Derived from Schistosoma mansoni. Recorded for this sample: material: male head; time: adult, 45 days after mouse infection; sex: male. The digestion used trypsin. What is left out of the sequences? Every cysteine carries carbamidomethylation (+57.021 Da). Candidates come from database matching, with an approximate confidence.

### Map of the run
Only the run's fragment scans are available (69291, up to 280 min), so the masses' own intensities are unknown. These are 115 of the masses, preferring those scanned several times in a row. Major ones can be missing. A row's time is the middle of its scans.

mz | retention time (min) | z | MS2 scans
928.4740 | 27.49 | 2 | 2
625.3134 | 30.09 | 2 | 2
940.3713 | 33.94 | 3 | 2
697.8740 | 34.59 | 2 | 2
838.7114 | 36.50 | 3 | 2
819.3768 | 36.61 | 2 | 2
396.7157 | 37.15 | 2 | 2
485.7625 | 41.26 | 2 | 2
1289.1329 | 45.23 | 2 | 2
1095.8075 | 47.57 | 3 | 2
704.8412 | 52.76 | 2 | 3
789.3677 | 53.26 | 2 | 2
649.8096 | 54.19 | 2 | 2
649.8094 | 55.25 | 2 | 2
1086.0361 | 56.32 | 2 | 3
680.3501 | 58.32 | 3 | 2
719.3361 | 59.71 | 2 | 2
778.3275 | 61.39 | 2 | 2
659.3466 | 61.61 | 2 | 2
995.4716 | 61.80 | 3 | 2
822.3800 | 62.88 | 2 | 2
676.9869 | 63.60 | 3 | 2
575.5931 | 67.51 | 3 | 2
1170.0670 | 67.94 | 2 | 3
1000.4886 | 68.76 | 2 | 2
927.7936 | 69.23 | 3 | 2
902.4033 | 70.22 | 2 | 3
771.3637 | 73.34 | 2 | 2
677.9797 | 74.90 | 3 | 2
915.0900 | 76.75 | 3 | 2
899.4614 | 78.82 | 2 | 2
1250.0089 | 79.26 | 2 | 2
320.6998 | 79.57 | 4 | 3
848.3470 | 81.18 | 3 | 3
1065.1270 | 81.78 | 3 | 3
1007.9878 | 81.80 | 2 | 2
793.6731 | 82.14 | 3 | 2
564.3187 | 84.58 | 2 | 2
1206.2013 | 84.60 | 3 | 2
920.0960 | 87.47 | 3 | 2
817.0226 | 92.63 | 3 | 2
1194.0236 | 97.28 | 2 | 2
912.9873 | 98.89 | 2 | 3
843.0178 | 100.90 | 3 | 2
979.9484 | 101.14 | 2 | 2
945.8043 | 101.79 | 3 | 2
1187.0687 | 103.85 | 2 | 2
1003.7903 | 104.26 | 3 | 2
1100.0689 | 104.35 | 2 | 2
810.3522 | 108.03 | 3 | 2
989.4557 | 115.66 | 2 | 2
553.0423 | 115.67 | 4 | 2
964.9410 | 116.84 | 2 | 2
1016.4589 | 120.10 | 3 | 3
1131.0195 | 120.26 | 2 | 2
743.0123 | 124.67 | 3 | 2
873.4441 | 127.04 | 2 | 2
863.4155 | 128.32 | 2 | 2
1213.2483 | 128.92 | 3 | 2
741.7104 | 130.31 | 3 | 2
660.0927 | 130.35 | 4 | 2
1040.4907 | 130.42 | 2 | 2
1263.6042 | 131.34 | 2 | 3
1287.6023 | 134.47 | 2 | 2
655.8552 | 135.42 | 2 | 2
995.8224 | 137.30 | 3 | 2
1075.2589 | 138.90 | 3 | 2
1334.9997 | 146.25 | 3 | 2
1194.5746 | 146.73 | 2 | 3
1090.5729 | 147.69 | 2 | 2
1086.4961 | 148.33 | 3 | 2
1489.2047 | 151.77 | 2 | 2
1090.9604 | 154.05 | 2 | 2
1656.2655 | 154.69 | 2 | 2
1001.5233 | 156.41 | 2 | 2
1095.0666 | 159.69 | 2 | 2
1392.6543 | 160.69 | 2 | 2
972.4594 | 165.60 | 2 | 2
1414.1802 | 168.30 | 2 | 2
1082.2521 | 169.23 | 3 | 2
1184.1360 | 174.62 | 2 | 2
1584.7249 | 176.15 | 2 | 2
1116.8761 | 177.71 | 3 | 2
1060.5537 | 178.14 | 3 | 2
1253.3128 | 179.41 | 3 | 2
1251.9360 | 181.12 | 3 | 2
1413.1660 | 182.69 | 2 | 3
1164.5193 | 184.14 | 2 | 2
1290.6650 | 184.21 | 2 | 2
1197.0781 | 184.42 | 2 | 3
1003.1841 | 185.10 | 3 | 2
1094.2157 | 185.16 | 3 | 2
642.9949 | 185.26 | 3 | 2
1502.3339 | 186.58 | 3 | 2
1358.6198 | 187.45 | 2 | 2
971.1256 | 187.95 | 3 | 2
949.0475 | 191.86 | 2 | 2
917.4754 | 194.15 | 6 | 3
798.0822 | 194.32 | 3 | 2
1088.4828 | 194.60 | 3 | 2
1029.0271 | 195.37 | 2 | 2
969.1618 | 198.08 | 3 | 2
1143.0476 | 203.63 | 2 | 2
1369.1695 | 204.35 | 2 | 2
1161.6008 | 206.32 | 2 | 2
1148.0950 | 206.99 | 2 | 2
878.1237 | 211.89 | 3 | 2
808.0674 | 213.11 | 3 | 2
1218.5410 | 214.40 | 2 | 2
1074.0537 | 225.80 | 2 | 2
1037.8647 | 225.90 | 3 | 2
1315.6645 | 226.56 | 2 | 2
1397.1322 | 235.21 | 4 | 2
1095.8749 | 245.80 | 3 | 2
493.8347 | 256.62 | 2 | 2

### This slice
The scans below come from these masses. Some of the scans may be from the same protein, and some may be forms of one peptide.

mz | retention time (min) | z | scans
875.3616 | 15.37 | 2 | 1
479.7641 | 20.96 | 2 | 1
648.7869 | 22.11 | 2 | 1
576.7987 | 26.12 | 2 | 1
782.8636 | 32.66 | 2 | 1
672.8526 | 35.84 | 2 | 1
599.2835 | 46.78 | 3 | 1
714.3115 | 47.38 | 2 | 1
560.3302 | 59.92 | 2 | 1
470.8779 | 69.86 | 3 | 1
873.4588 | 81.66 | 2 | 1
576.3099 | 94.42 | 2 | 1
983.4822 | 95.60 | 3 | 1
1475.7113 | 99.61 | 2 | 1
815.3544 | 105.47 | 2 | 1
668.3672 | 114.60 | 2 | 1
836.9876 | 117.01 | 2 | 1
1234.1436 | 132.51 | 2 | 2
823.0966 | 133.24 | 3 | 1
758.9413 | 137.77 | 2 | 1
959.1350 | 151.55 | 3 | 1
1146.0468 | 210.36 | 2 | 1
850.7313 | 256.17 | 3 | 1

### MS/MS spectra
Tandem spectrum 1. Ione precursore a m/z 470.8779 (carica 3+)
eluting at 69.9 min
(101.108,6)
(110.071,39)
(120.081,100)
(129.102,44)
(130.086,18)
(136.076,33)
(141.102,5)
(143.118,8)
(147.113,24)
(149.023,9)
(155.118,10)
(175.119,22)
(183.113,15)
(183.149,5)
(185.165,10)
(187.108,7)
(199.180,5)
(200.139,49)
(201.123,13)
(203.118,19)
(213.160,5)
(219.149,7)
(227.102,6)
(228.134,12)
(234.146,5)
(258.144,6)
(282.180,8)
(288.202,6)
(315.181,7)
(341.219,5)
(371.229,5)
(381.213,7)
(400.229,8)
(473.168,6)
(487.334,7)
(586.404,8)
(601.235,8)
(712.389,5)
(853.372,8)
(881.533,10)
Marked peaks: 120.081 [immonium F], 129.102 [y1-H2O], 110.071 [immonium H], 147.113 [y1], 130.086 [y1-NH3], 853.372 [y7], 381.213 [y3], 101.108 [immonium K], 473.168 [PEMD internal], 234.146 [y2]
Proposed sequence: FMAAHPEMDFSK (90%)
Protein: Nuclear migration protein nudC (G4LYV3)

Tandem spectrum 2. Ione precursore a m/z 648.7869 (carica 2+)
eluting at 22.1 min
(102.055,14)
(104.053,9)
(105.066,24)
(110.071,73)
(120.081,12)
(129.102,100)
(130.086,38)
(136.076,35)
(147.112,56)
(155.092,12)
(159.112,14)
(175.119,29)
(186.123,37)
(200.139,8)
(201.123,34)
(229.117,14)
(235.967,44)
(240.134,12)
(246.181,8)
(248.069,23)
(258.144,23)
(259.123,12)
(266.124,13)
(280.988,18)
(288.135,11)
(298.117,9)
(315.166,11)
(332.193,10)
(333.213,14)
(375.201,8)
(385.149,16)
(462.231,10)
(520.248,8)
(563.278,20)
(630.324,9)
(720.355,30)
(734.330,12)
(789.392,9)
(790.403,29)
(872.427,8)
Marked peaks: 129.102 [y1-H2O], 110.071 [immonium H], 147.112 [y1], 130.086 [y1-NH3], 258.144 [y2-H2O], 248.069 [b2], 102.055 [immonium E], 120.081 [immonium F], 104.053 [immonium M], 789.392 [y6], 872.427 [y7-CH4SO]
Proposed sequence: SCLM[+15.9949]HQFTEK (90%)
Protein: Ras-related protein Rab-14 (C4PY91)

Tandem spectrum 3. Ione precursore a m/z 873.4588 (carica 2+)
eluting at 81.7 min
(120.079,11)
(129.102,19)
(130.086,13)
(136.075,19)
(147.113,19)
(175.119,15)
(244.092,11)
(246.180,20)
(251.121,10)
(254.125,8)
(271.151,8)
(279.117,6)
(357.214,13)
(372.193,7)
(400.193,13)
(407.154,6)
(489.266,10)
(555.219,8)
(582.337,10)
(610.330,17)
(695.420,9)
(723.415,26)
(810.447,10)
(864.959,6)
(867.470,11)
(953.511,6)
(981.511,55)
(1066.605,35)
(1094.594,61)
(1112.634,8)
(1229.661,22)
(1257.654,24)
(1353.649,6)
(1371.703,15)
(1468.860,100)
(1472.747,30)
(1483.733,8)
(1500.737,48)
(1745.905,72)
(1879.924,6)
Marked peaks: 1745.905 [prec], 1094.594 [b10], 981.511 [b9], 1500.737 [b13], 1066.605 [a10], 1472.747 [a13], 723.415 [b6], 1257.654 [b11], 1229.661 [a11], 246.180 [y2], 129.102 [y1-H2O], 136.075 [immonium Y], 147.113 [y1], 610.330 [b5], 1371.703 [b12], 130.086 [y1-NH3], 357.214 [y3-H2O], 400.193 [b3], 867.470 [b8], 244.092 [NE internal], 582.337 [a5], 810.447 [b7], 489.266 [y4], 695.420 [a6], 254.125 [b2-NH3], 271.151 [b2], 407.154 [YNE internal], 953.511 [a9]
Proposed sequence: NREPILSGNLYNEVK (99%)
Protein: Nuclear migration protein nudC (G4LYV3)

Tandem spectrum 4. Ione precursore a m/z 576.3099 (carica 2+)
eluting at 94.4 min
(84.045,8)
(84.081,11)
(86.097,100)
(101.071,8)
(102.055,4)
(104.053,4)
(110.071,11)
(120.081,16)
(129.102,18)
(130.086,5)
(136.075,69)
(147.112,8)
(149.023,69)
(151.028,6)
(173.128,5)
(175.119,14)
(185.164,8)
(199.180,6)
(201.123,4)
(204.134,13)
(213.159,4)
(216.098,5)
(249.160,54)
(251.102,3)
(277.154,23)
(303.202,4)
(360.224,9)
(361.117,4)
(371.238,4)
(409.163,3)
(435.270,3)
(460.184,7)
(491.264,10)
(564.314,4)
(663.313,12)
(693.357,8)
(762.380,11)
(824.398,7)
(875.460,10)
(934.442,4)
Marked peaks: 86.097 [immonium L/I], 136.075 [immonium Y], 249.160 [a2], 277.154 [b2], 129.102 [y1-H2O], 204.134 [y2], 663.313 [y7], 762.380 [y8], 84.081 [immonium K-NH3], 491.264 [y5], 875.460 [y9], 360.224 [y4], 147.112 [y1], 185.164 [IV-CO internal], 130.086 [y1-NH3], 303.202 [y3], 361.117 [GDMG internal], 104.053 [immonium M], 213.159 [IV internal]
Proposed sequence: YIIVGDMGVGK (99%)
Protein: Ras-related protein Rab-14 (C4PY91)
Apparently also in the isolation window: LSQMEEFIR, 2+, precursor 576.79. Ions: 175.119 [y1], 201.123 [b2], 435.270 [y3], 564.314 [y4], 693.357 [y5], 824.398 [y6]

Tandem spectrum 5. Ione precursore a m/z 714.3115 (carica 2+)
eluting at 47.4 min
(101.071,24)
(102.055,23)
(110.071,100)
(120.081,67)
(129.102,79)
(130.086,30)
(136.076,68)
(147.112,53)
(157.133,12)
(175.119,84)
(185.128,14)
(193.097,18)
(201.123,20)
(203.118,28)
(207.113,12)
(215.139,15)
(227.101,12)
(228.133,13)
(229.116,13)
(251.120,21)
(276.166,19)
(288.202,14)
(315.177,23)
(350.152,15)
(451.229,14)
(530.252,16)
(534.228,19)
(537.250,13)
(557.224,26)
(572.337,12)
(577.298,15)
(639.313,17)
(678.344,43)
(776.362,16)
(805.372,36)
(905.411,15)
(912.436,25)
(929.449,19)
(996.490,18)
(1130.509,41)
Marked peaks: no ion series assigned
Proposed sequence: unidentified

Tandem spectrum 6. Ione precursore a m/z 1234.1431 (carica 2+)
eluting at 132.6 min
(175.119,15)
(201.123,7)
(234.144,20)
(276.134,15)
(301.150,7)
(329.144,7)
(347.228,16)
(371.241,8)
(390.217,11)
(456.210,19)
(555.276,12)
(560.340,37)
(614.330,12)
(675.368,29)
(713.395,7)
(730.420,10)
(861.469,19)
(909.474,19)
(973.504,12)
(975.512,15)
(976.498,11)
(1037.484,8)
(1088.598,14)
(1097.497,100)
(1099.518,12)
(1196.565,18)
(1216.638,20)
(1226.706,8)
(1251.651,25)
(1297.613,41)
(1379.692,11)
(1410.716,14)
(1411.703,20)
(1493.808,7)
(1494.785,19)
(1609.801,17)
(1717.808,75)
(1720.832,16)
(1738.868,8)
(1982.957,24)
Marked peaks: 560.340 [y6], 675.368 [y7], 1251.651 [y12], 234.144 [y2], 1216.638 [b11], 1494.785 [y15], 861.469 [y9], 1609.801 [y16], 347.228 [y3], 1720.832 [y17-NH3], 276.134 [FQ internal], 975.512 [y10], 1088.598 [y11], 614.330 [b5-NH3], 973.504 [b8], 1379.692 [b12], 730.420 [b6], 371.241 [b3-H2O], 329.144 [VDGG internal], 301.150 [NSV internal], 201.123 [LS internal], 713.395 [b6-NH3]
Proposed sequence: KIFQNVQDGSVYLNSVDGGVLSK (99%)
Protein: Ras-related protein Rab-14 (C4PY91)

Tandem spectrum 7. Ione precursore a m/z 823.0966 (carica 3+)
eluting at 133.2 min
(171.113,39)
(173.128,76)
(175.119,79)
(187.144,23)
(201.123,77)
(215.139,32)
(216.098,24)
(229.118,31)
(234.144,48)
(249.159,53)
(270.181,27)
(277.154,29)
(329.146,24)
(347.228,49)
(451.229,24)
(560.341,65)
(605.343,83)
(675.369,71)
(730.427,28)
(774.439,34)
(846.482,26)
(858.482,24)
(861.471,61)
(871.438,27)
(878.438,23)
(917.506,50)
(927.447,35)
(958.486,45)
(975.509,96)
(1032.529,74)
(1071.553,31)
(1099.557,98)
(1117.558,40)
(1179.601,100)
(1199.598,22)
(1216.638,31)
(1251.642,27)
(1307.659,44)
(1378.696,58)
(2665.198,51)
The same neutral mass as scan 6, in a different charge state. The peaks in common include scan 6's b11, y2, y3, y6, y7, y9, y10 and y12.
Marked peaks: 1099.557 [b10-H2O], 975.509 [y10], 201.123 [LS internal], 173.128 [LS-CO internal], 675.369 [y7], 560.341 [y6], 861.471 [y9], 249.159 [YL-CO internal], 347.228 [y3], 234.144 [y2], 958.486 [y10-NH3], 1117.558 [b10], 774.439 [y8], 215.139 [y4-NH3²⁺], 1216.638 [b11], 1071.553 [y11-NH3], 277.154 [YL internal], 730.427 [b6], 270.181 [GVL internal], 1251.642 [y12], 329.146 [VDGG internal], 858.482 [b7], 1199.598 [b11-NH3]
Proposed sequence: KIFQNVQDGSVYLNSVDGGVLSK (99%)
Protein: Ras-related protein Rab-14 (C4PY91)

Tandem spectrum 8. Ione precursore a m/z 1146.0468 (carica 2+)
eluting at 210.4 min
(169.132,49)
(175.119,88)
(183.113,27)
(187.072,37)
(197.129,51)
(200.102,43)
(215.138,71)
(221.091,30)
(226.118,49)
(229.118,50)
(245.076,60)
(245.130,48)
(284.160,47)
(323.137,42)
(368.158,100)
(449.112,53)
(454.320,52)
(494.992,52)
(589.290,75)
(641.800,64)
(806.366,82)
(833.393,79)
Marked peaks: no ion series assigned
Proposed sequence: no peptide assigned

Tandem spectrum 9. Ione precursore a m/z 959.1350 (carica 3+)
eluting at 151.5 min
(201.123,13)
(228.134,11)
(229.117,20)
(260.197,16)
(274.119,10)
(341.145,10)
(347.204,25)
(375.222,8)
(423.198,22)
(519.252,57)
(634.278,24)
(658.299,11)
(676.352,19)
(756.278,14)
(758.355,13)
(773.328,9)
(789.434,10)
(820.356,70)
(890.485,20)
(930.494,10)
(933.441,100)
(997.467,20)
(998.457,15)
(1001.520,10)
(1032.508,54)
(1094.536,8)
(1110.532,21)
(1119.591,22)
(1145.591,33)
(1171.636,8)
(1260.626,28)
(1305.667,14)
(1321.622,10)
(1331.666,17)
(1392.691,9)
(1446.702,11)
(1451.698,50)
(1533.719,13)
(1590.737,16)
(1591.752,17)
Marked peaks: 1119.591 [y10], 1110.532 [y20-NH3²⁺], 890.485 [y8], 676.352 [y6], 260.197 [y2], 1305.667 [y11], 789.434 [y7], 1001.520 [y9-NH3], 1392.691 [y12], 375.222 [y3]
Proposed sequence: LKPNEGNGADLPNYSWTQTLSDVDIK (90%)
Protein: Nuclear migration protein nudC (G4LYV3)

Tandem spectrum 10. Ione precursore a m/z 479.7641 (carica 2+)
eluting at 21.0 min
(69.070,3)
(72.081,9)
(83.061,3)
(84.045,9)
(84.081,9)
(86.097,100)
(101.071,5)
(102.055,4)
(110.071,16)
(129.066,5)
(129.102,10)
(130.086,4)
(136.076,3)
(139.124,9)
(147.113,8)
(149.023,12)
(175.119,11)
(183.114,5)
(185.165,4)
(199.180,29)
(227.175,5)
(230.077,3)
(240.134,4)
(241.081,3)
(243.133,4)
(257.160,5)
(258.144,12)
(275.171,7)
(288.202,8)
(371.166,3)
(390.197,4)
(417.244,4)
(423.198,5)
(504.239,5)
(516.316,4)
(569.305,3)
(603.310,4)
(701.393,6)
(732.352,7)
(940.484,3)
Marked peaks: 86.097 [immonium L/I], 199.180 [a2], 258.144 [y2-NH3], 129.102 [y1-H2O], 84.081 [immonium K-NH3], 84.045 [immonium E-H2O], 72.081 [immonium V], 147.113 [y1], 275.171 [y2], 732.352 [y6], 101.071 [immonium Q], 227.175 [b2], 504.239 [y4], 257.160 [y2-H2O], 603.310 [y5], 390.197 [y3], 130.086 [y1-NH3], 102.055 [immonium E], 243.133 [IE internal], 230.077 [ND internal]
Proposed sequence: IIEVNDQK (99%)
Protein: Ras-related protein Rab-14 (C4PY91)

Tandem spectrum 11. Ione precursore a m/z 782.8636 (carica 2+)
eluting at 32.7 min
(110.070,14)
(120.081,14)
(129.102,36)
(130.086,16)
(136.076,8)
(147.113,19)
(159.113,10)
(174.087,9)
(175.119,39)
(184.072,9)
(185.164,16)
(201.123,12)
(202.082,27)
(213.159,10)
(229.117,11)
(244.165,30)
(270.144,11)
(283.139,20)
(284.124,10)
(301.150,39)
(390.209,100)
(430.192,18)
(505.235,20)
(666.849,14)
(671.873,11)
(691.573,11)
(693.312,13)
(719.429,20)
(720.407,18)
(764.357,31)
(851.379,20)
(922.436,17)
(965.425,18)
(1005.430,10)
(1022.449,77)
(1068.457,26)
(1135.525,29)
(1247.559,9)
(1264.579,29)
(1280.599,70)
Marked peaks: 390.209 [y4], 1022.449 [y11], 301.150 [b3], 175.119 [y1], 764.357 [y8], 1264.579 [y13], 1135.525 [y12], 202.082 [b2], 851.379 [y9], 283.139 [b3-H2O], 505.235 [y5], 965.425 [y10], 430.192 [b4], 693.312 [y7], 201.123 [VE-CO internal], 229.117 [VE internal], 284.124 [b3-NH3], 1005.430 [y11-NH3], 174.087 [a2], 184.072 [b2-H2O], 1247.559 [y13-NH3]
Proposed sequence: NSVELGNSASTN[+0.9840]GGTR (99%)
Protein: Ras-related protein Rab-14 (C4PY91)

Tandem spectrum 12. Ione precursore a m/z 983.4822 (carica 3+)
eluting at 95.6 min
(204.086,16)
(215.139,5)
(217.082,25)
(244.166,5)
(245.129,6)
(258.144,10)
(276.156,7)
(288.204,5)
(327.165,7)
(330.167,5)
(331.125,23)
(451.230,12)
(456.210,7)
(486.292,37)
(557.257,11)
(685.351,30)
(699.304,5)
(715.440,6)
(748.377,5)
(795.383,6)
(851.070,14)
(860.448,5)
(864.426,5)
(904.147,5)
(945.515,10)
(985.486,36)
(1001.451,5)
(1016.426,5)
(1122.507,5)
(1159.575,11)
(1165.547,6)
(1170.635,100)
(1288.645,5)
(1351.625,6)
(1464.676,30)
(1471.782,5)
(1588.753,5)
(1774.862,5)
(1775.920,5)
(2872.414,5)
Marked peaks: 1170.635 [y10], 486.292 [y4], 685.351 [PQTETK internal], 217.082 [b2], 331.125 [b3], 557.257 [PQTET internal], 258.144 [y2-H2O], 945.515 [y8], 276.156 [y2], 456.210 [PQTE internal], 327.165 [PQT internal], 715.440 [y6], 330.167 [ELS internal], 215.139 [TL internal]
Proposed sequence: TDNLNGTSEELSDTSTLPQTETKPLEK (90%)
Protein: Nuclear migration protein nudC (G4LYV3)

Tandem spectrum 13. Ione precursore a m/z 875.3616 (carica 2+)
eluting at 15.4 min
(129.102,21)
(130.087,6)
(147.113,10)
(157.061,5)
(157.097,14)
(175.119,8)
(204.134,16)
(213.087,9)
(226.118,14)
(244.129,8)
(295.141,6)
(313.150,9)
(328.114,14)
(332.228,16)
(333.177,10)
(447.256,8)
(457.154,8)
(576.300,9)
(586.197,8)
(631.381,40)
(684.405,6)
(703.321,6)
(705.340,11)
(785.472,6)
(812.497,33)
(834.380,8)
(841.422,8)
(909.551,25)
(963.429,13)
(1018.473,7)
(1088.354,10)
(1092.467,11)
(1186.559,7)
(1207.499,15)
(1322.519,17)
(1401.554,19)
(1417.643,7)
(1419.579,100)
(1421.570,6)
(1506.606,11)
Marked peaks: 1419.579 [y12], 129.102 [a2], 1401.554 [y12-H2O], 1322.519 [y11], 332.228 [y3], 204.134 [y2], 1207.499 [y10], 157.097 [b2], 328.114 [PDD internal], 226.118 [b3-H2O], 963.429 [y8], 1092.467 [y9], 1506.606 [y13], 705.340 [y6], 147.113 [y1], 576.300 [y5], 313.150 [b4-H2O], 213.087 [PD internal], 447.256 [y4], 834.380 [y7], 244.129 [b3], 586.197 [PDDEE internal], 457.154 [PDDE internal], 130.087 [y1-NH3]
Proposed sequence: VGSSPDDEEEEEDKGK (90%)
Protein: Nuclear migration protein nudC (G4LYV3)

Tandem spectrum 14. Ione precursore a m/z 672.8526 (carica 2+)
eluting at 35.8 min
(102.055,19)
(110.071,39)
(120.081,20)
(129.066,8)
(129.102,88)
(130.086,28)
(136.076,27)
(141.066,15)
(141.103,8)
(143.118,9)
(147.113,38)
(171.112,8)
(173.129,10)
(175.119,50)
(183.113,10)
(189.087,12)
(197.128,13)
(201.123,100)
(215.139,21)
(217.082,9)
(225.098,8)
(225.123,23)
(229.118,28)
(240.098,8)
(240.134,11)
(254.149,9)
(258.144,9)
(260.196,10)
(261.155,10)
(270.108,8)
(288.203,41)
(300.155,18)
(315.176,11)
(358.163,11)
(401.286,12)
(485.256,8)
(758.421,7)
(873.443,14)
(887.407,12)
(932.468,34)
Marked peaks: 129.102 [y1-H2O], 147.113 [y1], 932.468 [y8], 130.086 [y1-NH3], 225.123 [b2-H2O], 215.139 [a2], 102.055 [a1], 300.155 [b3]
Proposed sequence: ELGLPTSEDQKK (90%)
Protein: Nuclear migration protein nudC (G4LYV3)

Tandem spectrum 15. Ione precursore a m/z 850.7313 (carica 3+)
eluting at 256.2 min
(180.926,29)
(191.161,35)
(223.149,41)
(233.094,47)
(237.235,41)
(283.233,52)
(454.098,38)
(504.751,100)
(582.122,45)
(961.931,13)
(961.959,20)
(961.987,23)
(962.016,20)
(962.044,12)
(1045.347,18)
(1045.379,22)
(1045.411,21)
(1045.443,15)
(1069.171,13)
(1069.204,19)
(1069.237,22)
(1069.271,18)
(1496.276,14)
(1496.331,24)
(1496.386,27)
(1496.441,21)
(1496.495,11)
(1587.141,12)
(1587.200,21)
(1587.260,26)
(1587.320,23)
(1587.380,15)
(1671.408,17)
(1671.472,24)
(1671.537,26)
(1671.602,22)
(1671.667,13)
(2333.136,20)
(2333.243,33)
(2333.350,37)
Marked peaks: no ion series assigned
Proposed sequence: unassigned

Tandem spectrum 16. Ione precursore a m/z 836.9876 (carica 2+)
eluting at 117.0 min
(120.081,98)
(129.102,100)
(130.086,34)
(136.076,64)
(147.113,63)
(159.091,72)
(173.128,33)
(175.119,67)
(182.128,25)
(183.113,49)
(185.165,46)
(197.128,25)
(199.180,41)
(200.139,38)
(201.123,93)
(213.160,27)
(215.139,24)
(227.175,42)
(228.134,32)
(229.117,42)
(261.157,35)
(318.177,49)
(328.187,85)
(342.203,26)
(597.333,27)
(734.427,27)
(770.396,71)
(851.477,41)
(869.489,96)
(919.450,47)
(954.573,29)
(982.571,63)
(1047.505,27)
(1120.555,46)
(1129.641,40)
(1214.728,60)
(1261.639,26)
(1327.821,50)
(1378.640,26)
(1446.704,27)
Marked peaks: 129.102 [y1-H2O], 120.081 [immonium F], 869.489 [b8], 982.571 [b9], 147.113 [y1], 318.177 [y3], 851.477 [b8-H2O], 1129.641 [b10], 261.157 [y2], 130.086 [y1-NH3], 954.573 [a9]
Proposed sequence: RLTSPNTVIFLIGNK (90%)
Protein: Ras-related protein Rab-14 (C4PY91)

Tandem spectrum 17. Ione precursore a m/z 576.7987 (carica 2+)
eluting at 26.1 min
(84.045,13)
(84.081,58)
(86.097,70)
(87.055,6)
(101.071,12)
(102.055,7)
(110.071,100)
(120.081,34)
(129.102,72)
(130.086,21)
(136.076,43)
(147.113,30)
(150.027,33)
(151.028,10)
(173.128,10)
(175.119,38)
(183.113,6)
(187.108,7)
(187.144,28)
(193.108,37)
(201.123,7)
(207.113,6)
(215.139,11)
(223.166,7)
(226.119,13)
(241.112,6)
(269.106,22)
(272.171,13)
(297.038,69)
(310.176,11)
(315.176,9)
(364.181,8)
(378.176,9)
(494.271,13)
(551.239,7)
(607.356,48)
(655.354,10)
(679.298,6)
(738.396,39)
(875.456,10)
Marked peaks: 129.102 [y1-H2O], 86.097 [immonium L/I], 84.081 [immonium K-NH3], 136.076 [immonium Y], 147.113 [y1], 130.086 [y1-NH3], 84.045 [immonium E-H2O], 226.119 [b2-H2O], 310.176 [y2], 102.055 [immonium E], 87.055 [immonium N]
Proposed sequence: DKENIGSVYK (60%)
Protein: Nup54 domain-containing protein (A0A3Q0KSX5), if the peptide is right

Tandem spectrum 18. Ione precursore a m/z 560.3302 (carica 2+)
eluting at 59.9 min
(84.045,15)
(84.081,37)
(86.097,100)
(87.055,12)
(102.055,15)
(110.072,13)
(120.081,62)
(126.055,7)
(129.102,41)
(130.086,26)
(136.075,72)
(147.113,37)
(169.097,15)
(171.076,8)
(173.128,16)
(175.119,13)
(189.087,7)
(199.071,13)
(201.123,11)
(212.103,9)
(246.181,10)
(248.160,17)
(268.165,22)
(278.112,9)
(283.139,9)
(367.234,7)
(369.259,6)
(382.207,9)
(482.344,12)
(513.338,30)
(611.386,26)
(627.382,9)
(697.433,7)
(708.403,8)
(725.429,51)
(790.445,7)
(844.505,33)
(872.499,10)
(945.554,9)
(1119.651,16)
Marked peaks: 86.097 [immonium L/I], 120.081 [immonium F], 725.429 [b6], 129.102 [y1-H2O], 84.081 [immonium K-NH3], 147.113 [y1], 844.505 [a7], 130.086 [y1-NH3], 611.386 [b5], 248.160 [y2], 1119.651 [prec], 102.055 [immonium E], 84.045 [immonium E-H2O], 482.344 [b4], 87.055 [immonium N], 872.499 [b7], 708.403 [b6-NH3], 697.433 [a6], 369.259 [b3]
Proposed sequence: RLVLENFTK (99%)
Protein: Nuclear migration protein nudC (G4LYV3)

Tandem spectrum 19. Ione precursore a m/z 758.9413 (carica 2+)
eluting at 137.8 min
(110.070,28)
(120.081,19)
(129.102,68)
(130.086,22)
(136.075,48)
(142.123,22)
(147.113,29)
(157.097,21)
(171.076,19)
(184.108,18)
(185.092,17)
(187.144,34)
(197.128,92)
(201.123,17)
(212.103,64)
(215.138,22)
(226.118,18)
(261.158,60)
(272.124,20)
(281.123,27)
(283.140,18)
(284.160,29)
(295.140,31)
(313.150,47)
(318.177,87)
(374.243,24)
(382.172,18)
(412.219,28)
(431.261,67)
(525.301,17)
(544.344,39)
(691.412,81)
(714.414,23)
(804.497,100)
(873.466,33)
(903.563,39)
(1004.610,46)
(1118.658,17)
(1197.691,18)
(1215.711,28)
Relative to scan 16, the neutral mass is about 156.09 Da lighter. The peaks in common include that scan's y1, y2 and y3.
Marked peaks: 804.497 [y7], 197.128 [b2-H2O], 318.177 [y3], 691.412 [y6], 129.102 [y1-H2O], 431.261 [y4], 212.103 [PN internal], 261.158 [y2], 313.150 [PNT internal], 1004.610 [y9], 903.563 [y8], 544.344 [y5], 187.144 [a2], 295.140 [PNT-H2O internal], 147.113 [y1], 284.160 [b3-H2O], 1215.711 [y11], 412.219 [PNTV internal], 374.243 [IFL internal], 130.086 [y1-NH3], 215.138 [b2], 157.097 [SP-CO internal], 120.081 [immonium F], 1197.691 [y11-H2O], 184.108 [PN-CO internal], 185.092 [SP internal], 1118.658 [y10], 201.123 [TV internal], 525.301 [PNTVI internal]
Proposed sequence: LTSPNTVIFLIGNK (99%)
Protein: Ras-related protein Rab-14 (C4PY91)

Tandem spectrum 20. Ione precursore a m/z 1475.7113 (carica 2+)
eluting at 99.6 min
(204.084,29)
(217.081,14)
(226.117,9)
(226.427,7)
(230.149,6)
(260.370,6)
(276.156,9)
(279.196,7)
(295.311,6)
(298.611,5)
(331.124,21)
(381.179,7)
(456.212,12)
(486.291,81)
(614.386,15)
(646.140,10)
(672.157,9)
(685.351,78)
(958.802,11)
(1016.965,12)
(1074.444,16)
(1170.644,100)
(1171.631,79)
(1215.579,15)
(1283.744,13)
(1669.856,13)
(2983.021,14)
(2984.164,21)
Marked peaks: 1170.644 [y10], 486.291 [y4], 685.351 [PQTETK internal], 331.124 [b3], 614.386 [y5], 217.081 [b2], 1669.856 [y15-H2O], 456.212 [PQTE internal], 276.156 [y2], 226.117 [PQ internal], 230.149 [TK internal]
Proposed sequence: TDNLN[+0.9840]GTSEELSDTSTLPQTETKPLEK via the M+1 peak (60%) or TDNLNGTSEELSDTSTLPQTETKPLEK via the M+2 peak (25%)
Either deamidation, or the instrument picked a heavier isotope.
Protein: Nuclear migration protein nudC (G4LYV3)

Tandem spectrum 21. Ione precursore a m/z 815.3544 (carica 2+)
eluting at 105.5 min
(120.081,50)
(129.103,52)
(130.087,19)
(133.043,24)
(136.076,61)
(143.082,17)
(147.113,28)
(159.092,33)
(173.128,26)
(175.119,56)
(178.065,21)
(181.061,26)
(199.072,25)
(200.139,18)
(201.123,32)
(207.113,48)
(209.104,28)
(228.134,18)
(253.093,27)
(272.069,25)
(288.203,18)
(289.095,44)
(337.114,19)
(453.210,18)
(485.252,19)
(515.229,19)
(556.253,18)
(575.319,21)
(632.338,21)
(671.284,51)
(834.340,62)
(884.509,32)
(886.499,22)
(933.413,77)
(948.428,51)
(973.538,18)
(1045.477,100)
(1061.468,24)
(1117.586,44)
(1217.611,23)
Marked peaks: no ion series assigned
Proposed sequence: unassigned

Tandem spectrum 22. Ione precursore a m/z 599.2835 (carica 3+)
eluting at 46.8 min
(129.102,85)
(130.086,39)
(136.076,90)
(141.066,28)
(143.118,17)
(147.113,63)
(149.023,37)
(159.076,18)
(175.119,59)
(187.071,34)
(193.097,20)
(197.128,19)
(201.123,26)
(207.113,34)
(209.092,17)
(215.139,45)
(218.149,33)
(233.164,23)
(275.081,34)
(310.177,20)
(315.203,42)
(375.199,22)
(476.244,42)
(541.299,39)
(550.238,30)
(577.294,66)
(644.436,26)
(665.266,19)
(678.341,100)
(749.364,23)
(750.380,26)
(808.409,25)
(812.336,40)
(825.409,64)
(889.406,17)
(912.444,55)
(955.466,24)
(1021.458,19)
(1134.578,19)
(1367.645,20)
Marked peaks: 136.076 [immonium Y], 129.102 [y1-H2O], 147.113 [y1], 130.086 [y1-NH3], 187.071 [b2], 218.149 [y2], 201.123 [y2-NH3], 1367.645 [y11], 159.076 [a2]
Proposed sequence: ADLEEQRDVTYEEAK (90%)
Protein: Ras-related protein Rab-14 (C4PY91)

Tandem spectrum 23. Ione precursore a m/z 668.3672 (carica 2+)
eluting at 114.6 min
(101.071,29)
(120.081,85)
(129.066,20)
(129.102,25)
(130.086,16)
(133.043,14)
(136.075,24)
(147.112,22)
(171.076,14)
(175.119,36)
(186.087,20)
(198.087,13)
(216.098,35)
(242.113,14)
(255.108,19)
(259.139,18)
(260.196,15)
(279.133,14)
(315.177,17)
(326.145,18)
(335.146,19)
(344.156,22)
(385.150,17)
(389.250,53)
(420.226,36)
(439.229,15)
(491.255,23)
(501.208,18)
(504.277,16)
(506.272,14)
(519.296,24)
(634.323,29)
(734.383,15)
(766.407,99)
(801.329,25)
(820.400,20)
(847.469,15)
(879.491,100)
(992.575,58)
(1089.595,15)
Marked peaks: 879.491 [y7], 766.407 [y6], 992.575 [y8], 389.250 [y3], 175.119 [y1], 216.098 [b3], 101.071 [a2], 136.075 [immonium Y], 344.156 [b5], 129.066 [b2], 255.108 [b4-H2O], 259.139 [y2-NH3], 326.145 [b5-H2O], 504.277 [y4], 439.229 [b6-H2O], 198.087 [b3-H2O]
Proposed sequence: GASGALLVYDITR (99%)
Protein: Ras-related protein Rab-14 (C4PY91)
Apparently also in the isolation window: QGFNAWDVCLK, 2+, precursor 669.32. Ions: 147.112 [y1], 186.087 [b2], 260.196 [y2], 420.226 [y3], 519.296 [y4], 634.323 [y5], 820.400 [y6]

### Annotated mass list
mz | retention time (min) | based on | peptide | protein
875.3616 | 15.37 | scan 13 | VGSSPDDEEEEEDKGK | Nuclear migration protein nudC (G4LYV3)
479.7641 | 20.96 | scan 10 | IIEVNDQK | Ras-related protein Rab-14 (C4PY91)
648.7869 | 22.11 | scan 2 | SCLM[+15.9949]HQFTEK | Ras-related protein Rab-14 (C4PY91)
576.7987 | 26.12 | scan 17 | DKENIGSVYK (uncertain) | Nup54 domain-containing protein (A0A3Q0KSX5), if the peptide is right
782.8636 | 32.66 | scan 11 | NSVELGNSASTN[+0.9840]GGTR | Ras-related protein Rab-14 (C4PY91)
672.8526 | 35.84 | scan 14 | ELGLPTSEDQKK | Nuclear migration protein nudC (G4LYV3)
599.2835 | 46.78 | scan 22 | ADLEEQRDVTYEEAK | Ras-related protein Rab-14 (C4PY91)
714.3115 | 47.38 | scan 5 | unknown | -
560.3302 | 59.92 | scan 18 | RLVLENFTK | Nuclear migration protein nudC (G4LYV3)
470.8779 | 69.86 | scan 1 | FMAAHPEMDFSK | Nuclear migration protein nudC (G4LYV3)
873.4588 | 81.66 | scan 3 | NREPILSGNLYNEVK | Nuclear migration protein nudC (G4LYV3)
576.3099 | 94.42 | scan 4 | YIIVGDMGVGK | Ras-related protein Rab-14 (C4PY91)
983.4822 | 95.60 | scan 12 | TDNLNGTSEELSDTSTLPQTETKPLEK | Nuclear migration protein nudC (G4LYV3)
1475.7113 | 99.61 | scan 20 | TDNLN[+0.9840]GTSEELSDTSTLPQTETKPLEK via the M+1 peak (uncertain) | Nuclear migration protein nudC (G4LYV3)
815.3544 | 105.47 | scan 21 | unknown | -
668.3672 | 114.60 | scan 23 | GASGALLVYDITR | Ras-related protein Rab-14 (C4PY91)
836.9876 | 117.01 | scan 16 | RLTSPNTVIFLIGNK | Ras-related protein Rab-14 (C4PY91)
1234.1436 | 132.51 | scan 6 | KIFQNVQDGSVYLNSVDGGVLSK | Ras-related protein Rab-14 (C4PY91)
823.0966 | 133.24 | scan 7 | KIFQNVQDGSVYLNSVDGGVLSK | Ras-related protein Rab-14 (C4PY91)
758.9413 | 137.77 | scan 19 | LTSPNTVIFLIGNK | Ras-related protein Rab-14 (C4PY91)
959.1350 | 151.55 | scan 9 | LKPNEGNGADLPNYSWTQTLSDVDIK | Nuclear migration protein nudC (G4LYV3)
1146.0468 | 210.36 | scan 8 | unknown | -
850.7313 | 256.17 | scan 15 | unknown | -

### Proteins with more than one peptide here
- Scans 1, 3, 9, 12, 13, 14, 18 and 20: 7 peptides of Nuclear migration protein nudC (G4LYV3). These scans cover residues 46-54, 102-128, 137-178, 207-221, 292-303 and 310-321 of its 325 residues.
- Scans 2, 4, 6, 7, 10, 11, 16, 19, 22 and 23: 9 peptides of Ras-related protein Rab-14 (C4PY91). These scans cover residues 15-35, 53-60, 84-96, 112-141, 172-194 and 204-219 of its 225 residues.